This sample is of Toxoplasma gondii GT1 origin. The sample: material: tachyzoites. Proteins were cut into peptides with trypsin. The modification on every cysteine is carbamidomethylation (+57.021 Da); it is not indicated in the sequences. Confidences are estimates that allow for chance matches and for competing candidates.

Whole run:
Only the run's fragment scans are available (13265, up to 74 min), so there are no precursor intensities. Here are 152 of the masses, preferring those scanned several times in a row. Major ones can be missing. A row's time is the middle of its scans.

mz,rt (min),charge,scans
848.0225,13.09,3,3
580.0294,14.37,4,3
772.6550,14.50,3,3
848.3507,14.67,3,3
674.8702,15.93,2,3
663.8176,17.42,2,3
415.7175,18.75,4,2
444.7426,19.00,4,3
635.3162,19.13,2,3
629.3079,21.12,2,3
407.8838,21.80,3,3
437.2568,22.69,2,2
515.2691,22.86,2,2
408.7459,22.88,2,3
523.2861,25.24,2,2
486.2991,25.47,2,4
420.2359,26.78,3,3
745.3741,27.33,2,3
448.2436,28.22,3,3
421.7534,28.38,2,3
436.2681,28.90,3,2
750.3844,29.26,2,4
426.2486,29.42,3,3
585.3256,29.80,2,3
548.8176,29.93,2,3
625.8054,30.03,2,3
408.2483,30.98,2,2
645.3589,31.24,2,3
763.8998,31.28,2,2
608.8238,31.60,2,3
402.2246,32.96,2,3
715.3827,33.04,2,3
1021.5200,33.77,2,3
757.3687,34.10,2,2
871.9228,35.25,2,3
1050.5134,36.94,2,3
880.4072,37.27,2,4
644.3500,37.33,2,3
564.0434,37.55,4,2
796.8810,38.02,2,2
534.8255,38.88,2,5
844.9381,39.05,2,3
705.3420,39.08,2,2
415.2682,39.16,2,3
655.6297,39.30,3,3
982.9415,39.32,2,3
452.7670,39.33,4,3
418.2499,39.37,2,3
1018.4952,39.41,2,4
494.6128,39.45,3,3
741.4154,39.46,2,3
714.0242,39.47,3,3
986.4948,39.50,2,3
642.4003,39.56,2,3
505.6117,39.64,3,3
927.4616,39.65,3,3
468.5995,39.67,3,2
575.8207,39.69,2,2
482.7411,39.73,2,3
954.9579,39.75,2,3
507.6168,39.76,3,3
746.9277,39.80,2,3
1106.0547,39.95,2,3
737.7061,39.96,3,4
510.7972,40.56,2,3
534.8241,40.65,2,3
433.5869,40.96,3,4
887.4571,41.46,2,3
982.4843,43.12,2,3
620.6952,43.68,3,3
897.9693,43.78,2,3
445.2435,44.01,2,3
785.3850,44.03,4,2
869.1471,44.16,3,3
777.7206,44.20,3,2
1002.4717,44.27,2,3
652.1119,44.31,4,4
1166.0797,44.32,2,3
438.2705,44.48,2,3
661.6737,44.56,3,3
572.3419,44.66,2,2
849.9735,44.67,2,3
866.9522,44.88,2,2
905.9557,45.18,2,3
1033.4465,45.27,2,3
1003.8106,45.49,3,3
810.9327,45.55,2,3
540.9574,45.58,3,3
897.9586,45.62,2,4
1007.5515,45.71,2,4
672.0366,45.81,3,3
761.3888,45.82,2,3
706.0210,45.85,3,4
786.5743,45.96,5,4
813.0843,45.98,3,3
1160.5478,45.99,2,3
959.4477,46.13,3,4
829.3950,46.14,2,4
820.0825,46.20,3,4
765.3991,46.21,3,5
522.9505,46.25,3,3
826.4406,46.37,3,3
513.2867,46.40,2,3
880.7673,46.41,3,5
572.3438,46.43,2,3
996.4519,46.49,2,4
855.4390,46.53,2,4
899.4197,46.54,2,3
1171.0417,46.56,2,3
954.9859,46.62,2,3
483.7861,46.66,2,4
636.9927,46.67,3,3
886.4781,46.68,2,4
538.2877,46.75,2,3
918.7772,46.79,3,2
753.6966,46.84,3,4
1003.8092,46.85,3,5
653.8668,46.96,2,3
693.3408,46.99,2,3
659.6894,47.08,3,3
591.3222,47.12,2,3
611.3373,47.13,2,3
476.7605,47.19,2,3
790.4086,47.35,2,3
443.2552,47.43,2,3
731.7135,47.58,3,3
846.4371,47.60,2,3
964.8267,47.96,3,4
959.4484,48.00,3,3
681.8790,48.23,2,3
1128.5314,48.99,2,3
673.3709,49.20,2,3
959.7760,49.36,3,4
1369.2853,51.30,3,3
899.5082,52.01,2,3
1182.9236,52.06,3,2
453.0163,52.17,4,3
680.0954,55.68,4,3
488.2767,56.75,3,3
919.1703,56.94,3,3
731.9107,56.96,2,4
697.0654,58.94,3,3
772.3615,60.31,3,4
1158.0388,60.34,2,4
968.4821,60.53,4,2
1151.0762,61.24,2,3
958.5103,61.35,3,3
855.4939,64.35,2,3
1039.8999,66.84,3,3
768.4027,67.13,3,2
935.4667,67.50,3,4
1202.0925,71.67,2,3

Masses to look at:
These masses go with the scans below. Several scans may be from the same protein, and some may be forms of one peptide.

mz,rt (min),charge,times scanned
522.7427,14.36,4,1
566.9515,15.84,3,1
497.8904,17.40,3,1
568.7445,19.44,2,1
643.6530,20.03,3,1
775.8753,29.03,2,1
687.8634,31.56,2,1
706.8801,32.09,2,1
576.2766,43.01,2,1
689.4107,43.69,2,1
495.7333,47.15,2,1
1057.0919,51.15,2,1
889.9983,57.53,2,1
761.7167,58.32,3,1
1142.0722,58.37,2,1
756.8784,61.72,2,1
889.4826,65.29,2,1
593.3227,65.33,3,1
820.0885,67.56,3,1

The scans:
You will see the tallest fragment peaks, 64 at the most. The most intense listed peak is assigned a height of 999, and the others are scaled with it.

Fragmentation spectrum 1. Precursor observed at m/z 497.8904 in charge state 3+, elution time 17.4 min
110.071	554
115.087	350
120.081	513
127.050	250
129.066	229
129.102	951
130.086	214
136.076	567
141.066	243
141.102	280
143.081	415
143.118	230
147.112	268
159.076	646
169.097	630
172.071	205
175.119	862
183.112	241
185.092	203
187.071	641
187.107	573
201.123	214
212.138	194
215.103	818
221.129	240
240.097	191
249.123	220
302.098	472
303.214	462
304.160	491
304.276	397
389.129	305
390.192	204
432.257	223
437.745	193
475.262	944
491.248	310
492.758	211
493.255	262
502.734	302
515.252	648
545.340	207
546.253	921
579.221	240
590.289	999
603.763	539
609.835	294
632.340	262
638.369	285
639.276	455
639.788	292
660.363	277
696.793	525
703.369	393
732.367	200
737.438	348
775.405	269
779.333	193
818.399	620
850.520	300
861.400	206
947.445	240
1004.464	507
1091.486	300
Peptide: VDADSGEDIDGDRK (99%)
Peak assignments: 147.112 (y1), 303.214 (y2), 475.262 (y4), 590.289 (y5), 703.369 (y6), 818.399 (y7), 947.445 (y8), 1004.464 (y9), 502.734 (y9(2+)), 1091.486 (y10), 546.253 (y10(2+)), 603.763 (y11(2+)), 639.276 (y12(2+)), 696.793 (y13(2+)), 215.103 (b2), 129.102 (y1-18), 130.086 (y1-17), 187.107 (a2), 302.098 (internal DAD), 389.129 (internal DADS)

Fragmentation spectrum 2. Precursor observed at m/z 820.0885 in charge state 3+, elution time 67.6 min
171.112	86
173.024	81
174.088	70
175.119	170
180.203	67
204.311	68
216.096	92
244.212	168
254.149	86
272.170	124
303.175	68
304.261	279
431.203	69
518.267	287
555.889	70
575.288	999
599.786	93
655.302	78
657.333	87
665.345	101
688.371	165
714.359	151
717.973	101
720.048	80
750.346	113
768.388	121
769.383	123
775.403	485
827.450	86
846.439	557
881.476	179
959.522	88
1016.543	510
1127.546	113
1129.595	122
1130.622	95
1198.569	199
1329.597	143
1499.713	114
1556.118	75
Peptide: VGASDGPALIMDAMLGIASLGGASGAR (99%)
Peak assignments: 175.119 (y1), 303.175 (y3), 518.267 (y6), 575.288 (y7), 688.371 (y8), 775.403 (y9), 846.439 (y10), 959.522 (y11), 1016.543 (y12), 655.302 (b8), 768.388 (b9), 881.476 (b10), 1127.546 (b12), 1198.569 (b13), 1329.597 (b14), 1499.713 (b16), 171.112 (internal LG), 216.096 (internal GAS)

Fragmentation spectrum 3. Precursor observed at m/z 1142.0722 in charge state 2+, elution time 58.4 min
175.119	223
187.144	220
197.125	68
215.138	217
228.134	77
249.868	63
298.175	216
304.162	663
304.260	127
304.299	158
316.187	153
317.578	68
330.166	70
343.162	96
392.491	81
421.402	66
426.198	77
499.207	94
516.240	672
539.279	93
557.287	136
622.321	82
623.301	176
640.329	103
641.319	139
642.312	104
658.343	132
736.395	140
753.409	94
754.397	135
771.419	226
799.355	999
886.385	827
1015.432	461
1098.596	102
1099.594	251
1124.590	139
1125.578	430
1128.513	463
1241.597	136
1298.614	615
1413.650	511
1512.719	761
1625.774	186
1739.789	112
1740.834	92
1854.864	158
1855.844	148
Peptide: TLTIDNIVDGLLESPGEPDER (99%)
Peak assignments: 175.119 (y1), 304.162 (y2), 516.240 (y4), 799.355 (y7), 886.385 (y8), 1015.432 (y9), 1128.513 (y10), 1241.597 (y11), 1298.614 (y12), 1413.650 (y13), 1512.719 (y14), 1625.774 (y15), 1854.864 (y17), 215.138 (b2), 316.187 (b3), 658.343 (b6), 771.419 (b7), 499.207 (y4-17), 197.125 (b2-18), 298.175 (b3-18), 640.329 (b6-18), 641.319 (b6-17), 753.409 (b7-18), 754.397 (b7-17), 187.144 (a2), 228.134 (internal NI), 330.166 (internal TID), 343.162 (internal IDN)

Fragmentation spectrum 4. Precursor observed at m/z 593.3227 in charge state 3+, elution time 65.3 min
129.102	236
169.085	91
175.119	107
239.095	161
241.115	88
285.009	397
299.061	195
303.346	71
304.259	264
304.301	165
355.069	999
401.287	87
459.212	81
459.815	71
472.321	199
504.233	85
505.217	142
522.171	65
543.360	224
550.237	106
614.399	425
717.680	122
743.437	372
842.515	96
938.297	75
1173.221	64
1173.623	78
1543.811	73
Peptide: GVSTFLAEMVEAAAILR (99%)
Peak assignments: 175.119 (y1), 401.287 (y3), 472.321 (y4), 543.360 (y5), 614.399 (y6), 743.437 (y7), 842.515 (y8), 1173.623 (y11), 129.102 (a2)

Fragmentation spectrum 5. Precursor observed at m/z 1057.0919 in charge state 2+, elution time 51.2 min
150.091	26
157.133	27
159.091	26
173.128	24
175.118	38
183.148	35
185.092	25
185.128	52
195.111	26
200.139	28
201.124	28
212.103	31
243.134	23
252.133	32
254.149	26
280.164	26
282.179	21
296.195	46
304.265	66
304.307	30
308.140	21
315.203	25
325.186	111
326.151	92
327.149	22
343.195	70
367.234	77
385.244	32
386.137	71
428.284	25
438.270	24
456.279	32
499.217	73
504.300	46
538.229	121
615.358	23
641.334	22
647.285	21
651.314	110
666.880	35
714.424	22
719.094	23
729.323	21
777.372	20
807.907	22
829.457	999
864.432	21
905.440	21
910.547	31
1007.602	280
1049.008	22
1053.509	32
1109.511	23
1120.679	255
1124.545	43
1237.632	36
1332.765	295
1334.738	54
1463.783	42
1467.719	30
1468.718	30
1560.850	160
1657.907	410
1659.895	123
Peptide: IAASLPPMPDLPPVVGVAAAAR (99%)
Peak assignments: 175.118 (y1), 615.358 (y7), 714.424 (y8), 910.547 (y10), 1007.602 (y11), 504.300 (y11(2+)), 1120.679 (y12), 1332.765 (y14), 666.880 (y14(2+)), 1463.783 (y15), 1560.850 (y16), 1657.907 (y17), 829.457 (y17(2+)), 185.128 (b2), 343.195 (b4), 456.279 (b5), 325.186 (b4-18), 438.270 (b5-18), 157.133 (a2), 315.203 (a4), 428.284 (a5), 173.128 (internal SL-28), 195.111 (internal PP), 201.124 (internal SL), 296.195 (internal PVV), 326.151 (internal PPM), 538.229 (internal PPMPD), 651.314 (internal PPMPDL)

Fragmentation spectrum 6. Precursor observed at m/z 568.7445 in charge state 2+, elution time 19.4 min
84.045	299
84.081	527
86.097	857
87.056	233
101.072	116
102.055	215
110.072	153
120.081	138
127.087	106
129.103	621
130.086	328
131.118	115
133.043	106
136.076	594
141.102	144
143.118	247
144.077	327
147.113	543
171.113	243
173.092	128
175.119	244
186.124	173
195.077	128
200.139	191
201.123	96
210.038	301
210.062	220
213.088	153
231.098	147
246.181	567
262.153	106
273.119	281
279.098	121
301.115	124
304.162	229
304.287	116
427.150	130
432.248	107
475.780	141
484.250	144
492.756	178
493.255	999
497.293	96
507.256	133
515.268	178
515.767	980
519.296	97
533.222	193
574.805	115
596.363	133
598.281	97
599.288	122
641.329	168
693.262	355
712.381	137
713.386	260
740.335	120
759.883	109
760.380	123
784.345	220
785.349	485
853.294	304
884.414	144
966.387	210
Peptide: VALCCGGDER (99%)
Peak assignments: 175.119 (y1), 304.162 (y2), 693.262 (y6), 853.294 (y7), 427.150 (y7(2+)), 966.387 (y8), 171.113 (b2), 143.118 (a2), 84.045 (Imm-E-18), 86.097 (Imm-L/I), 102.055 (Imm-E), 133.043 (Imm-C(cam))

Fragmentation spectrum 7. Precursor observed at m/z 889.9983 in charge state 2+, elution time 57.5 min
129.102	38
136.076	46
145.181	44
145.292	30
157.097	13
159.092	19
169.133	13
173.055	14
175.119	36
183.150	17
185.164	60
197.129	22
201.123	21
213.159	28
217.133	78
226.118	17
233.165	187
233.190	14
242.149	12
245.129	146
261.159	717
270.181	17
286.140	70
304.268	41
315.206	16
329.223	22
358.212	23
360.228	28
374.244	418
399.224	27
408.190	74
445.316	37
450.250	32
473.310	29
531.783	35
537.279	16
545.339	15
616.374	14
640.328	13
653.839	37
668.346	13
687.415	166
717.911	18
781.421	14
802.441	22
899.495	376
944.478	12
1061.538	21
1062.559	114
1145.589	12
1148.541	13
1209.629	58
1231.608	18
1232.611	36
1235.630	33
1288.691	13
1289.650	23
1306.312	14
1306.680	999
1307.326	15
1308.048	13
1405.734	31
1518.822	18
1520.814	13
Peptide: LFLVPFYPDAASLVAR (99%)
Peak assignments: 175.119 (y1), 545.339 (y5), 616.374 (y6), 687.415 (y7), 802.441 (y8), 899.495 (y9), 450.250 (y9(2+)), 1062.559 (y10), 531.783 (y10(2+)), 1209.629 (y11), 1306.680 (y12), 653.839 (y12(2+)), 1405.734 (y13), 1518.822 (y14), 261.159 (b2), 374.244 (b3), 473.310 (b4), 1289.650 (y12-17), 233.165 (a2), 445.316 (a4), 169.133 (internal VP-28), 185.164 (internal LV-28), 197.129 (internal VP), 201.123 (internal SL), 213.159 (internal LV), 217.133 (internal PF-28), 245.129 (internal PF), 360.228 (internal FLV), 408.190 (internal PFY), 136.076 (Imm-Y)

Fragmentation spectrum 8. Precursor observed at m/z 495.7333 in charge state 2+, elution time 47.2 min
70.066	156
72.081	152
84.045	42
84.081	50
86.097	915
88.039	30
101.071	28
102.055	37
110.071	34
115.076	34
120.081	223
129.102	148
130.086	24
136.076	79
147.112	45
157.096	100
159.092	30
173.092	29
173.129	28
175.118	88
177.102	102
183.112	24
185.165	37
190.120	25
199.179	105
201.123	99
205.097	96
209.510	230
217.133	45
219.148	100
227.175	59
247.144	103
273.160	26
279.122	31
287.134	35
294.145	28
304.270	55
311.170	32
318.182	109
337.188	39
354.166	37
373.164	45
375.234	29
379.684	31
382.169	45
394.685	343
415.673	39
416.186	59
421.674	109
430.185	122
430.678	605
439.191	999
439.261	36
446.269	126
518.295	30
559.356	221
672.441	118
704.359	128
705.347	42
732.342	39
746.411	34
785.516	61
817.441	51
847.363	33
Peptide: no peptide assigned

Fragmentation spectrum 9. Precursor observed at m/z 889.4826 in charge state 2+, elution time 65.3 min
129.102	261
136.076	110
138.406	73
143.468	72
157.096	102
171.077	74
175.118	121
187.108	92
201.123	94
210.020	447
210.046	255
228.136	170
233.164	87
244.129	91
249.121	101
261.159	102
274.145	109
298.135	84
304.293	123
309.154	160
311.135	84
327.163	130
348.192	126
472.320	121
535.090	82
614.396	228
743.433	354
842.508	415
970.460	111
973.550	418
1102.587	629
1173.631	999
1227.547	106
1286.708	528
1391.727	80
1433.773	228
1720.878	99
Same neutral mass as scan 4, at another charge and at about the same time. The peaks in common include that scan's y1, y4, y6, y7, y8 and y11.
Peptide: GVSTFLAEMVEAAAILR (99%)
Peak assignments: 175.118 (y1), 472.320 (y4), 614.396 (y6), 743.433 (y7), 842.508 (y8), 973.550 (y9), 1102.587 (y10), 1173.631 (y11), 1286.708 (y12), 1433.773 (y13), 157.096 (b2), 244.129 (b3), 327.163 (b4-18), 129.102 (a2), 187.108 (internal VS), 233.164 (internal FL-28), 249.121 (internal TF), 261.159 (internal FL)

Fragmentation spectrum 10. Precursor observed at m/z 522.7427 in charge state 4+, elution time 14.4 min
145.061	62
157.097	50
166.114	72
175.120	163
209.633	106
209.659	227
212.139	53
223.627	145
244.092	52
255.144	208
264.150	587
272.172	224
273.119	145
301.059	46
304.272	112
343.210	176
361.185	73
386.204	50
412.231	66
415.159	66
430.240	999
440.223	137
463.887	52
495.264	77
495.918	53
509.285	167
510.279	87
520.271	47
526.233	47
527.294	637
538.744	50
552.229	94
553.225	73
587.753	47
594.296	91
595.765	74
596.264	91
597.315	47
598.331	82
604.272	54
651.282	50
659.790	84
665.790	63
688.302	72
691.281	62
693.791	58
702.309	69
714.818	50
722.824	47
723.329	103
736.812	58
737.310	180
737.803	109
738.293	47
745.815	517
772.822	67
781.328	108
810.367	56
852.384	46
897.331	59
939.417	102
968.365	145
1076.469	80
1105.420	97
Peptide: SGQLHASEEHNQGDAPSAPR (99%)
Peak assignments: 175.120 (y1), 272.172 (y2), 343.210 (y3), 430.240 (y4), 527.294 (y5), 264.150 (y5(2+)), 598.331 (y6), 145.061 (b2), 273.119 (b3), 386.204 (b4), 594.296 (b6), 810.367 (b8), 939.417 (b9), 1076.469 (b10), 538.744 (b10(2+)), 595.765 (b11(2+)), 659.790 (b12(2+)), 688.302 (b13(2+)), 745.815 (b14(2+)), 781.328 (b15(2+)), 255.144 (y2-17), 412.231 (y4-18), 509.285 (y5-18), 651.282 (b12-17(2+)), 736.812 (b14-18(2+)), 737.310 (b14-17(2+)), 772.822 (b15-17(2+)), 244.092 (internal GDA), 415.159 (internal NQGD), 596.264 (b11(2+) M+1)

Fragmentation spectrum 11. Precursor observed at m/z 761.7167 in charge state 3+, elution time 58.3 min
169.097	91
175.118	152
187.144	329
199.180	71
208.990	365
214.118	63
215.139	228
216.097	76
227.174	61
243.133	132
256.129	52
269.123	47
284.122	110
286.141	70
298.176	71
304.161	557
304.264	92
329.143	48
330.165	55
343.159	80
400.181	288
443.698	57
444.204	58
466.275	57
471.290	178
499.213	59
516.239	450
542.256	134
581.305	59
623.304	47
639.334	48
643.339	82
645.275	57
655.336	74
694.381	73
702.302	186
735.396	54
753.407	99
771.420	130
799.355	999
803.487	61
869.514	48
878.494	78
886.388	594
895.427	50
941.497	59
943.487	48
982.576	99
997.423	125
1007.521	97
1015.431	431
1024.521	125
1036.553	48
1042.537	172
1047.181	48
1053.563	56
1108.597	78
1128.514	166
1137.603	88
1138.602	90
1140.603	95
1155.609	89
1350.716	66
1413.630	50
Same neutral mass as scan 3, at another charge and at about the same time. Shared peaks include scan 3's y1, y2, y4, y7, y8, y9, y10 and y13.
Peptide: TLTIDNIVDGLLESPGEPDER (99%)
Peak assignments: 175.118 (y1), 304.161 (y2), 516.239 (y4), 645.275 (y5), 702.302 (y6), 799.355 (y7), 400.181 (y7(2+)), 886.388 (y8), 443.698 (y8(2+)), 1015.431 (y9), 1128.514 (y10), 1413.630 (y13), 215.139 (b2), 771.420 (b7), 1042.537 (b10), 1155.609 (b11), 499.213 (y4-17), 997.423 (y9-18), 298.176 (b3-18), 753.407 (b7-18), 1024.521 (b10-18), 1137.603 (b11-18), 1138.602 (b11-17), 187.144 (a2), 199.180 (internal LL-28), 227.174 (internal LL), 243.133 (internal LE), 284.122 (internal PGE), 286.141 (internal DGL), 330.165 (internal TID), 343.159 (internal IDN), 444.204 (internal TIDN)

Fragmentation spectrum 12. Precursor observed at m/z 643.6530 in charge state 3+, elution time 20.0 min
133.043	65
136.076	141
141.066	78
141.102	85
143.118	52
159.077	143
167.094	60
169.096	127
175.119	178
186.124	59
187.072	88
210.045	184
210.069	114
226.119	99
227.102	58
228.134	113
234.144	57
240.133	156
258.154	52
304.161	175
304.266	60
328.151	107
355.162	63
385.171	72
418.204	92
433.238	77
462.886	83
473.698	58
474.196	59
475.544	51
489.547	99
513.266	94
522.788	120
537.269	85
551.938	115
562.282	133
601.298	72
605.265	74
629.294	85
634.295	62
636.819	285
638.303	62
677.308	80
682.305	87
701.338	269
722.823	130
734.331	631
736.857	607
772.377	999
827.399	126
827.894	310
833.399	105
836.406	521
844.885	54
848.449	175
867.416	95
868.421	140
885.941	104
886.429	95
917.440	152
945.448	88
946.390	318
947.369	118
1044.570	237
Peptide: ASVQAAEAQRPSSVEGGER (99%)
Peak assignments: 175.119 (y1), 304.161 (y2), 418.204 (y4), 917.440 (y9), 537.269 (y10(2+)), 601.298 (y11(2+)), 636.819 (y12(2+)), 701.338 (y13(2+)), 736.857 (y14(2+)), 772.377 (y15(2+)), 836.406 (y16(2+)), 885.941 (y17(2+)), 159.077 (b2), 629.294 (y6-17), 827.399 (y16-18(2+)), 827.894 (y16-17(2+)), 141.066 (b2-18), 240.133 (b3-18), 187.072 (internal EG), 228.134 (internal VQ)

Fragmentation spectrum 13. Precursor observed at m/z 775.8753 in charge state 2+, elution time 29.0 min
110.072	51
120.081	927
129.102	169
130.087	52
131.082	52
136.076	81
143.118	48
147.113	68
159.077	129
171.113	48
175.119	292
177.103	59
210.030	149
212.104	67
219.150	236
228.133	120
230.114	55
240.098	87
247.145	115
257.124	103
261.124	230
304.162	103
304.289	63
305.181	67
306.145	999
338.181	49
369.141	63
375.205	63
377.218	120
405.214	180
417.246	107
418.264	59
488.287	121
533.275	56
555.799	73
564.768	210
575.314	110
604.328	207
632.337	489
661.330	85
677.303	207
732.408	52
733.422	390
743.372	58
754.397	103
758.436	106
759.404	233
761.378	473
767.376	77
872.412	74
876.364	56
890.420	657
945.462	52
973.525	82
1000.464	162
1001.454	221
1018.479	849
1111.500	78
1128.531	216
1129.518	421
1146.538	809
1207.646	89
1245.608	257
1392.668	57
Peptide: SAFVQQEEGSALER (99%)
Peak assignments: 175.119 (y1), 304.162 (y2), 417.246 (y3), 488.287 (y4), 575.314 (y5), 632.337 (y6), 761.378 (y7), 890.420 (y8), 1018.479 (y9), 1146.538 (y10), 1245.608 (y11), 1392.668 (y12), 159.077 (b2), 306.145 (b3), 405.214 (b4), 533.275 (b5), 661.330 (b6), 743.372 (y7-18), 872.412 (y8-18), 1000.464 (y9-18), 1001.454 (y9-17), 1128.531 (y10-18), 1129.518 (y10-17), 564.768 (y10-18(2+)), 131.082 (a2), 377.218 (a4), 219.150 (internal FV-28), 228.133 (internal VQ), 247.145 (internal FV), 257.124 (internal QQ), 375.205 (internal FVQ), 120.081 (Imm-F)

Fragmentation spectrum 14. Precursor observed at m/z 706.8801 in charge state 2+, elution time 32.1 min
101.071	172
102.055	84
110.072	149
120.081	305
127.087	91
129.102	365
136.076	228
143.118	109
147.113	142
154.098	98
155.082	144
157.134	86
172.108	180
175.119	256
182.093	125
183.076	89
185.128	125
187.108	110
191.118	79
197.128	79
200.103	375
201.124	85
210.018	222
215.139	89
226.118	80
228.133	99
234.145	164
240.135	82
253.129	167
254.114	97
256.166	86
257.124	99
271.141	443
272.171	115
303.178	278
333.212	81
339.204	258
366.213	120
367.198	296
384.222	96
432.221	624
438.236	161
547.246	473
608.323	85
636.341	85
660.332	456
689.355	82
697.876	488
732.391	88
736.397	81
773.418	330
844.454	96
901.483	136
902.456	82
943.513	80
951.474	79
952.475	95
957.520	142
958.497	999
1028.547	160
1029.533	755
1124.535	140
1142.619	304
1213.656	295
Peptide: QAALAALVDCVPGK (90%)
Peak assignments: 147.113 (y1), 958.497 (y9), 1029.533 (y10), 1142.619 (y11), 1213.656 (y12), 200.103 (b2), 271.141 (b3), 384.222 (b4), 129.102 (y1-18), 187.108 (y2-17), 182.093 (b2-18), 183.076 (b2-17), 253.129 (b3-18), 254.114 (b3-17), 366.213 (b4-18), 367.198 (b4-17), 438.236 (b5-17), 101.071 (a1), 172.108 (a2), 697.876 (p-18(2+)), 127.087 (internal PG-28), 155.082 (internal PG), 157.134 (internal AL-28), 185.128 (internal AL), 197.128 (internal VP), 256.166 (internal AAL)

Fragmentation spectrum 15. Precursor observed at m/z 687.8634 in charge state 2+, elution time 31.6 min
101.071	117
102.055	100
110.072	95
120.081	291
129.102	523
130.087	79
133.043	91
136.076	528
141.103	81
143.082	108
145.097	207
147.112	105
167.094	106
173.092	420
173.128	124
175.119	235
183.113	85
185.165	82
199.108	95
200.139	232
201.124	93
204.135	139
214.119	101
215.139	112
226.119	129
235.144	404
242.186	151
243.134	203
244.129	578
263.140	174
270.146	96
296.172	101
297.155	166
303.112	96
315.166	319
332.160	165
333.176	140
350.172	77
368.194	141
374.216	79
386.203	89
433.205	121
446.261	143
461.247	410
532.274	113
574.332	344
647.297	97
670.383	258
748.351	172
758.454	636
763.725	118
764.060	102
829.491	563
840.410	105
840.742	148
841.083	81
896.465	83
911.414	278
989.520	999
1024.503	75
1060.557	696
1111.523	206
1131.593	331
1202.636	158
Peptide: TAAAACAALLSQAR (99%)
Peak assignments: 175.119 (y1), 374.216 (y3), 461.247 (y4), 574.332 (y5), 758.454 (y7), 829.491 (y8), 989.520 (y9), 1060.557 (y10), 1131.593 (y11), 1202.636 (y12), 173.092 (b2), 244.129 (b3), 315.166 (b4), 386.203 (b5), 670.383 (y6-17), 226.119 (b3-18), 297.155 (b4-18), 368.194 (b5-18), 896.465 (b10-18), 145.097 (a2), 143.082 (internal AA), 173.128 (internal LS-28), 183.113 (internal LS-18), 201.124 (internal LS), 214.119 (internal AAA), 303.112 (internal AAC), 101.071 (Imm-Q), 133.043 (Imm-C(cam))

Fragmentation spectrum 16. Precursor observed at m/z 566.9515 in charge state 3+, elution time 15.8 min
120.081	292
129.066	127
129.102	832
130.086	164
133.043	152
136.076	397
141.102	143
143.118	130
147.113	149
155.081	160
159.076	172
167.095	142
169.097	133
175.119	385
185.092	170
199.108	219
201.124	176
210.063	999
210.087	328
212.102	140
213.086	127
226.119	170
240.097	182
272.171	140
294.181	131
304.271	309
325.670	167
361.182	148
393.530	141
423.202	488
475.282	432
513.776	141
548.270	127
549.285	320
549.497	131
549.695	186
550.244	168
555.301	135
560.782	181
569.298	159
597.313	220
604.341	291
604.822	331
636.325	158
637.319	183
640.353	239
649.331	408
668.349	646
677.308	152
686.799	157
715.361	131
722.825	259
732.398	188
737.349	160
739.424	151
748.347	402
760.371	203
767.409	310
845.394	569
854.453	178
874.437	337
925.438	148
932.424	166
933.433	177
Peptide: RQAGPSAVSPAEANSEK (99%)
Peak assignments: 147.113 (y1), 548.270 (y5), 677.308 (y6), 748.347 (y7), 845.394 (y8), 423.202 (y8(2+)), 932.424 (y9), 597.313 (b6), 668.349 (b7), 767.409 (b8), 854.453 (b9), 129.102 (y1-18), 130.086 (y1-17), 325.670 (b7-18(2+)), 640.353 (a7), 739.424 (a8), 226.119 (internal AGP), 933.433 (y9 M+1)

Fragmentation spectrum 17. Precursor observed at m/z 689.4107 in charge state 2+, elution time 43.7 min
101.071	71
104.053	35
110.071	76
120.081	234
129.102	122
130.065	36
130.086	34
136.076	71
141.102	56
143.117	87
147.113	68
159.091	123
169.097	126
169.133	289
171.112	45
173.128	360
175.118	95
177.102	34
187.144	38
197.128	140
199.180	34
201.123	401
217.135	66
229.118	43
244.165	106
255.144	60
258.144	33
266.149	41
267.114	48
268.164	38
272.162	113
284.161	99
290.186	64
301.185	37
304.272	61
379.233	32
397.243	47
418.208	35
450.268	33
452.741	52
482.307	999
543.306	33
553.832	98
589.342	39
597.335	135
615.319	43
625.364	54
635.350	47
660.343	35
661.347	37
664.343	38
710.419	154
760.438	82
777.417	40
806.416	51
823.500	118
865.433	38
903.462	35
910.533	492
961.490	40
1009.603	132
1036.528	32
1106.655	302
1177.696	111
Peptide: TVAPVSLLDPLPR (99%)
Peak assignments: 175.118 (y1), 482.307 (y4), 597.335 (y5), 710.419 (y6), 823.500 (y7), 910.533 (y8), 1009.603 (y9), 553.832 (y10(2+)), 1177.696 (y11), 201.123 (b2), 272.162 (b3), 1106.655 (b11), 255.144 (y2-17), 450.268 (b5-18), 173.128 (a2), 244.165 (a3), 141.102 (internal AP-28), 143.117 (internal VA-28), 169.097 (internal AP), 169.133 (internal PV-28), 171.112 (internal VA), 197.128 (internal PV), 229.118 (internal LD), 266.149 (internal PVS-18), 268.164 (internal VAP), 284.161 (internal PVS), 397.243 (internal PVSL)

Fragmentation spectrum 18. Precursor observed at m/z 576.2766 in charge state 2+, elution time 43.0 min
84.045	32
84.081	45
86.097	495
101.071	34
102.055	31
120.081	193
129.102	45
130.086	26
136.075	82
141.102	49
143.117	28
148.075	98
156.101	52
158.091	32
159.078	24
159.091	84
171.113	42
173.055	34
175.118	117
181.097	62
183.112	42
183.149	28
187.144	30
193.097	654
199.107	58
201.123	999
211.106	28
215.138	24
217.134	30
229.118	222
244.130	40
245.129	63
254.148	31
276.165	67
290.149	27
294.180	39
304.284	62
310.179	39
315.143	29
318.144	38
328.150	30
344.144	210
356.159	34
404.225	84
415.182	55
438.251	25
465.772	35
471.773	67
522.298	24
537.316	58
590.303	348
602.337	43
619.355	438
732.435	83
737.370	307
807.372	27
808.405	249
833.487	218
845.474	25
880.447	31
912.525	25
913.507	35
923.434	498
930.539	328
Peptide: DIDAFWQTR (99%)
Peak assignments: 175.118 (y1), 276.165 (y2), 404.225 (y3), 590.303 (y4), 737.370 (y5), 808.405 (y6), 923.434 (y7), 229.118 (b2), 344.144 (b3), 415.182 (b4), 158.091 (y1-17), 211.106 (b2-18), 201.123 (a2), 315.143 (internal WQ), 84.045 (Imm-Q-17), 86.097 (Imm-L/I), 101.071 (Imm-Q), 120.081 (Imm-F), 159.091 (Imm-W)

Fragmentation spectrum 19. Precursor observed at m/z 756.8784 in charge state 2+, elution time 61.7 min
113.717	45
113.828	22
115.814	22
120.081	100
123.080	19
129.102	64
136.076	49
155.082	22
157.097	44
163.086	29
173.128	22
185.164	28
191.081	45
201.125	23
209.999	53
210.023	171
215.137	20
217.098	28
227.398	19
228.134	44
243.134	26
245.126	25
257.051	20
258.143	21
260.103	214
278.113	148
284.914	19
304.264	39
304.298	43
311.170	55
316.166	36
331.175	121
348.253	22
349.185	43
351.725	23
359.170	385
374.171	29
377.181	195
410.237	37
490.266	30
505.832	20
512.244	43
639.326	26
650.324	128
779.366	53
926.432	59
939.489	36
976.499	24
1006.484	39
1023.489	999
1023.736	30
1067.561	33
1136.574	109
Peptide: none found

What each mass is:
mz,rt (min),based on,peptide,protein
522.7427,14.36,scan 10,SGQLHASEEHNQGDAPSAPR,Sec16 Sec23-binding domain-containing protein (S7UIX0)
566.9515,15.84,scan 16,RQAGPSAVSPAEANSEK,"DNA primase, large subunit (S7UKT0)"
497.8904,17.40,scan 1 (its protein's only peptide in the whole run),VDADSGEDIDGDRK,Nuclear cap-binding protein subunit 2 (A0A125YFB1) (rests on one peptide)
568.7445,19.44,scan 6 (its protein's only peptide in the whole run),VALCCGGDER,DEAD box protein 1 (S7VSK0) (rests on one peptide)
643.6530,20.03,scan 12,ASVQAAEAQRPSSVEGGER,Sec16 Sec23-binding domain-containing protein (S7UIX0)
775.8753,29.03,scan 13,SAFVQQEEGSALER,Sec16 Sec23-binding domain-containing protein (S7UIX0)
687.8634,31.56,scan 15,TAAAACAALLSQAR,MutS domain V domain-containing protein (S7UY47)
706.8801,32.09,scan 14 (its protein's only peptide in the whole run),QAALAALVDCVPGK,3-hydroxyisobutyrate dehydrogenase (S7UXD1) (rests on one peptide)
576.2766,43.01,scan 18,DIDAFWQTR,"CCR4-Not complex component, Not1 protein (S7UQ42)"
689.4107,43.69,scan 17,TVAPVSLLDPLPR,Sec16 Sec23-binding domain-containing protein (S7UIX0)
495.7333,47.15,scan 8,unknown,-
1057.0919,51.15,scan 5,IAASLPPMPDLPPVVGVAAAAR,"CCR4-Not complex component, Not1 protein (S7UQ42)"
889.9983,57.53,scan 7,LFLVPFYPDAASLVAR,"DNA primase, large subunit (S7UKT0)"
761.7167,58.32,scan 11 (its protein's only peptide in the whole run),TLTIDNIVDGLLESPGEPDER,Diacylglycerol kinase (S7UUK3) (rests on one peptide)
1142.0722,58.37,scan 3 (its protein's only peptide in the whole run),TLTIDNIVDGLLESPGEPDER,Diacylglycerol kinase (S7UUK3) (rests on one peptide)
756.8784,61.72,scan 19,unknown,-
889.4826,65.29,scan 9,GVSTFLAEMVEAAAILR,MutS domain V domain-containing protein (S7UY47)
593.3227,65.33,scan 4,GVSTFLAEMVEAAAILR,MutS domain V domain-containing protein (S7UY47)
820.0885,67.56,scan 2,VGASDGPALIMDAMLGIASLGGASGAR,"CCR4-Not complex component, Not1 protein (S7UQ42)"

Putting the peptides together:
- Scans 2, 5 and 18: 3 peptides of CCR4-Not complex component, Not1 protein (TGGT1_291140, S7UQ42). These scans cover residues 332-353, 2348-2356 and 2402-2428 of its 2562 residues.
- Scans 4, 9 and 15: 2 peptides of MutS domain V domain-containing protein (TGGT1_261000, S7UY47). These scans cover residues 160-173 and 674-690 of its 936 residues.
- Scans 7 and 16: 2 peptides of DNA primase, large subunit (TGGT1_297840, S7UKT0). These scans cover residues 277-292 and 559-575 of its 584 residues.
- Scans 10, 12, 13 and 17: 4 peptides of Sec16 Sec23-binding domain-containing protein (TGGT1_294730, S7UIX0). These scans cover residues 506-519, 562-581, 1364-1382 and 1559-1571 of its 2142 residues.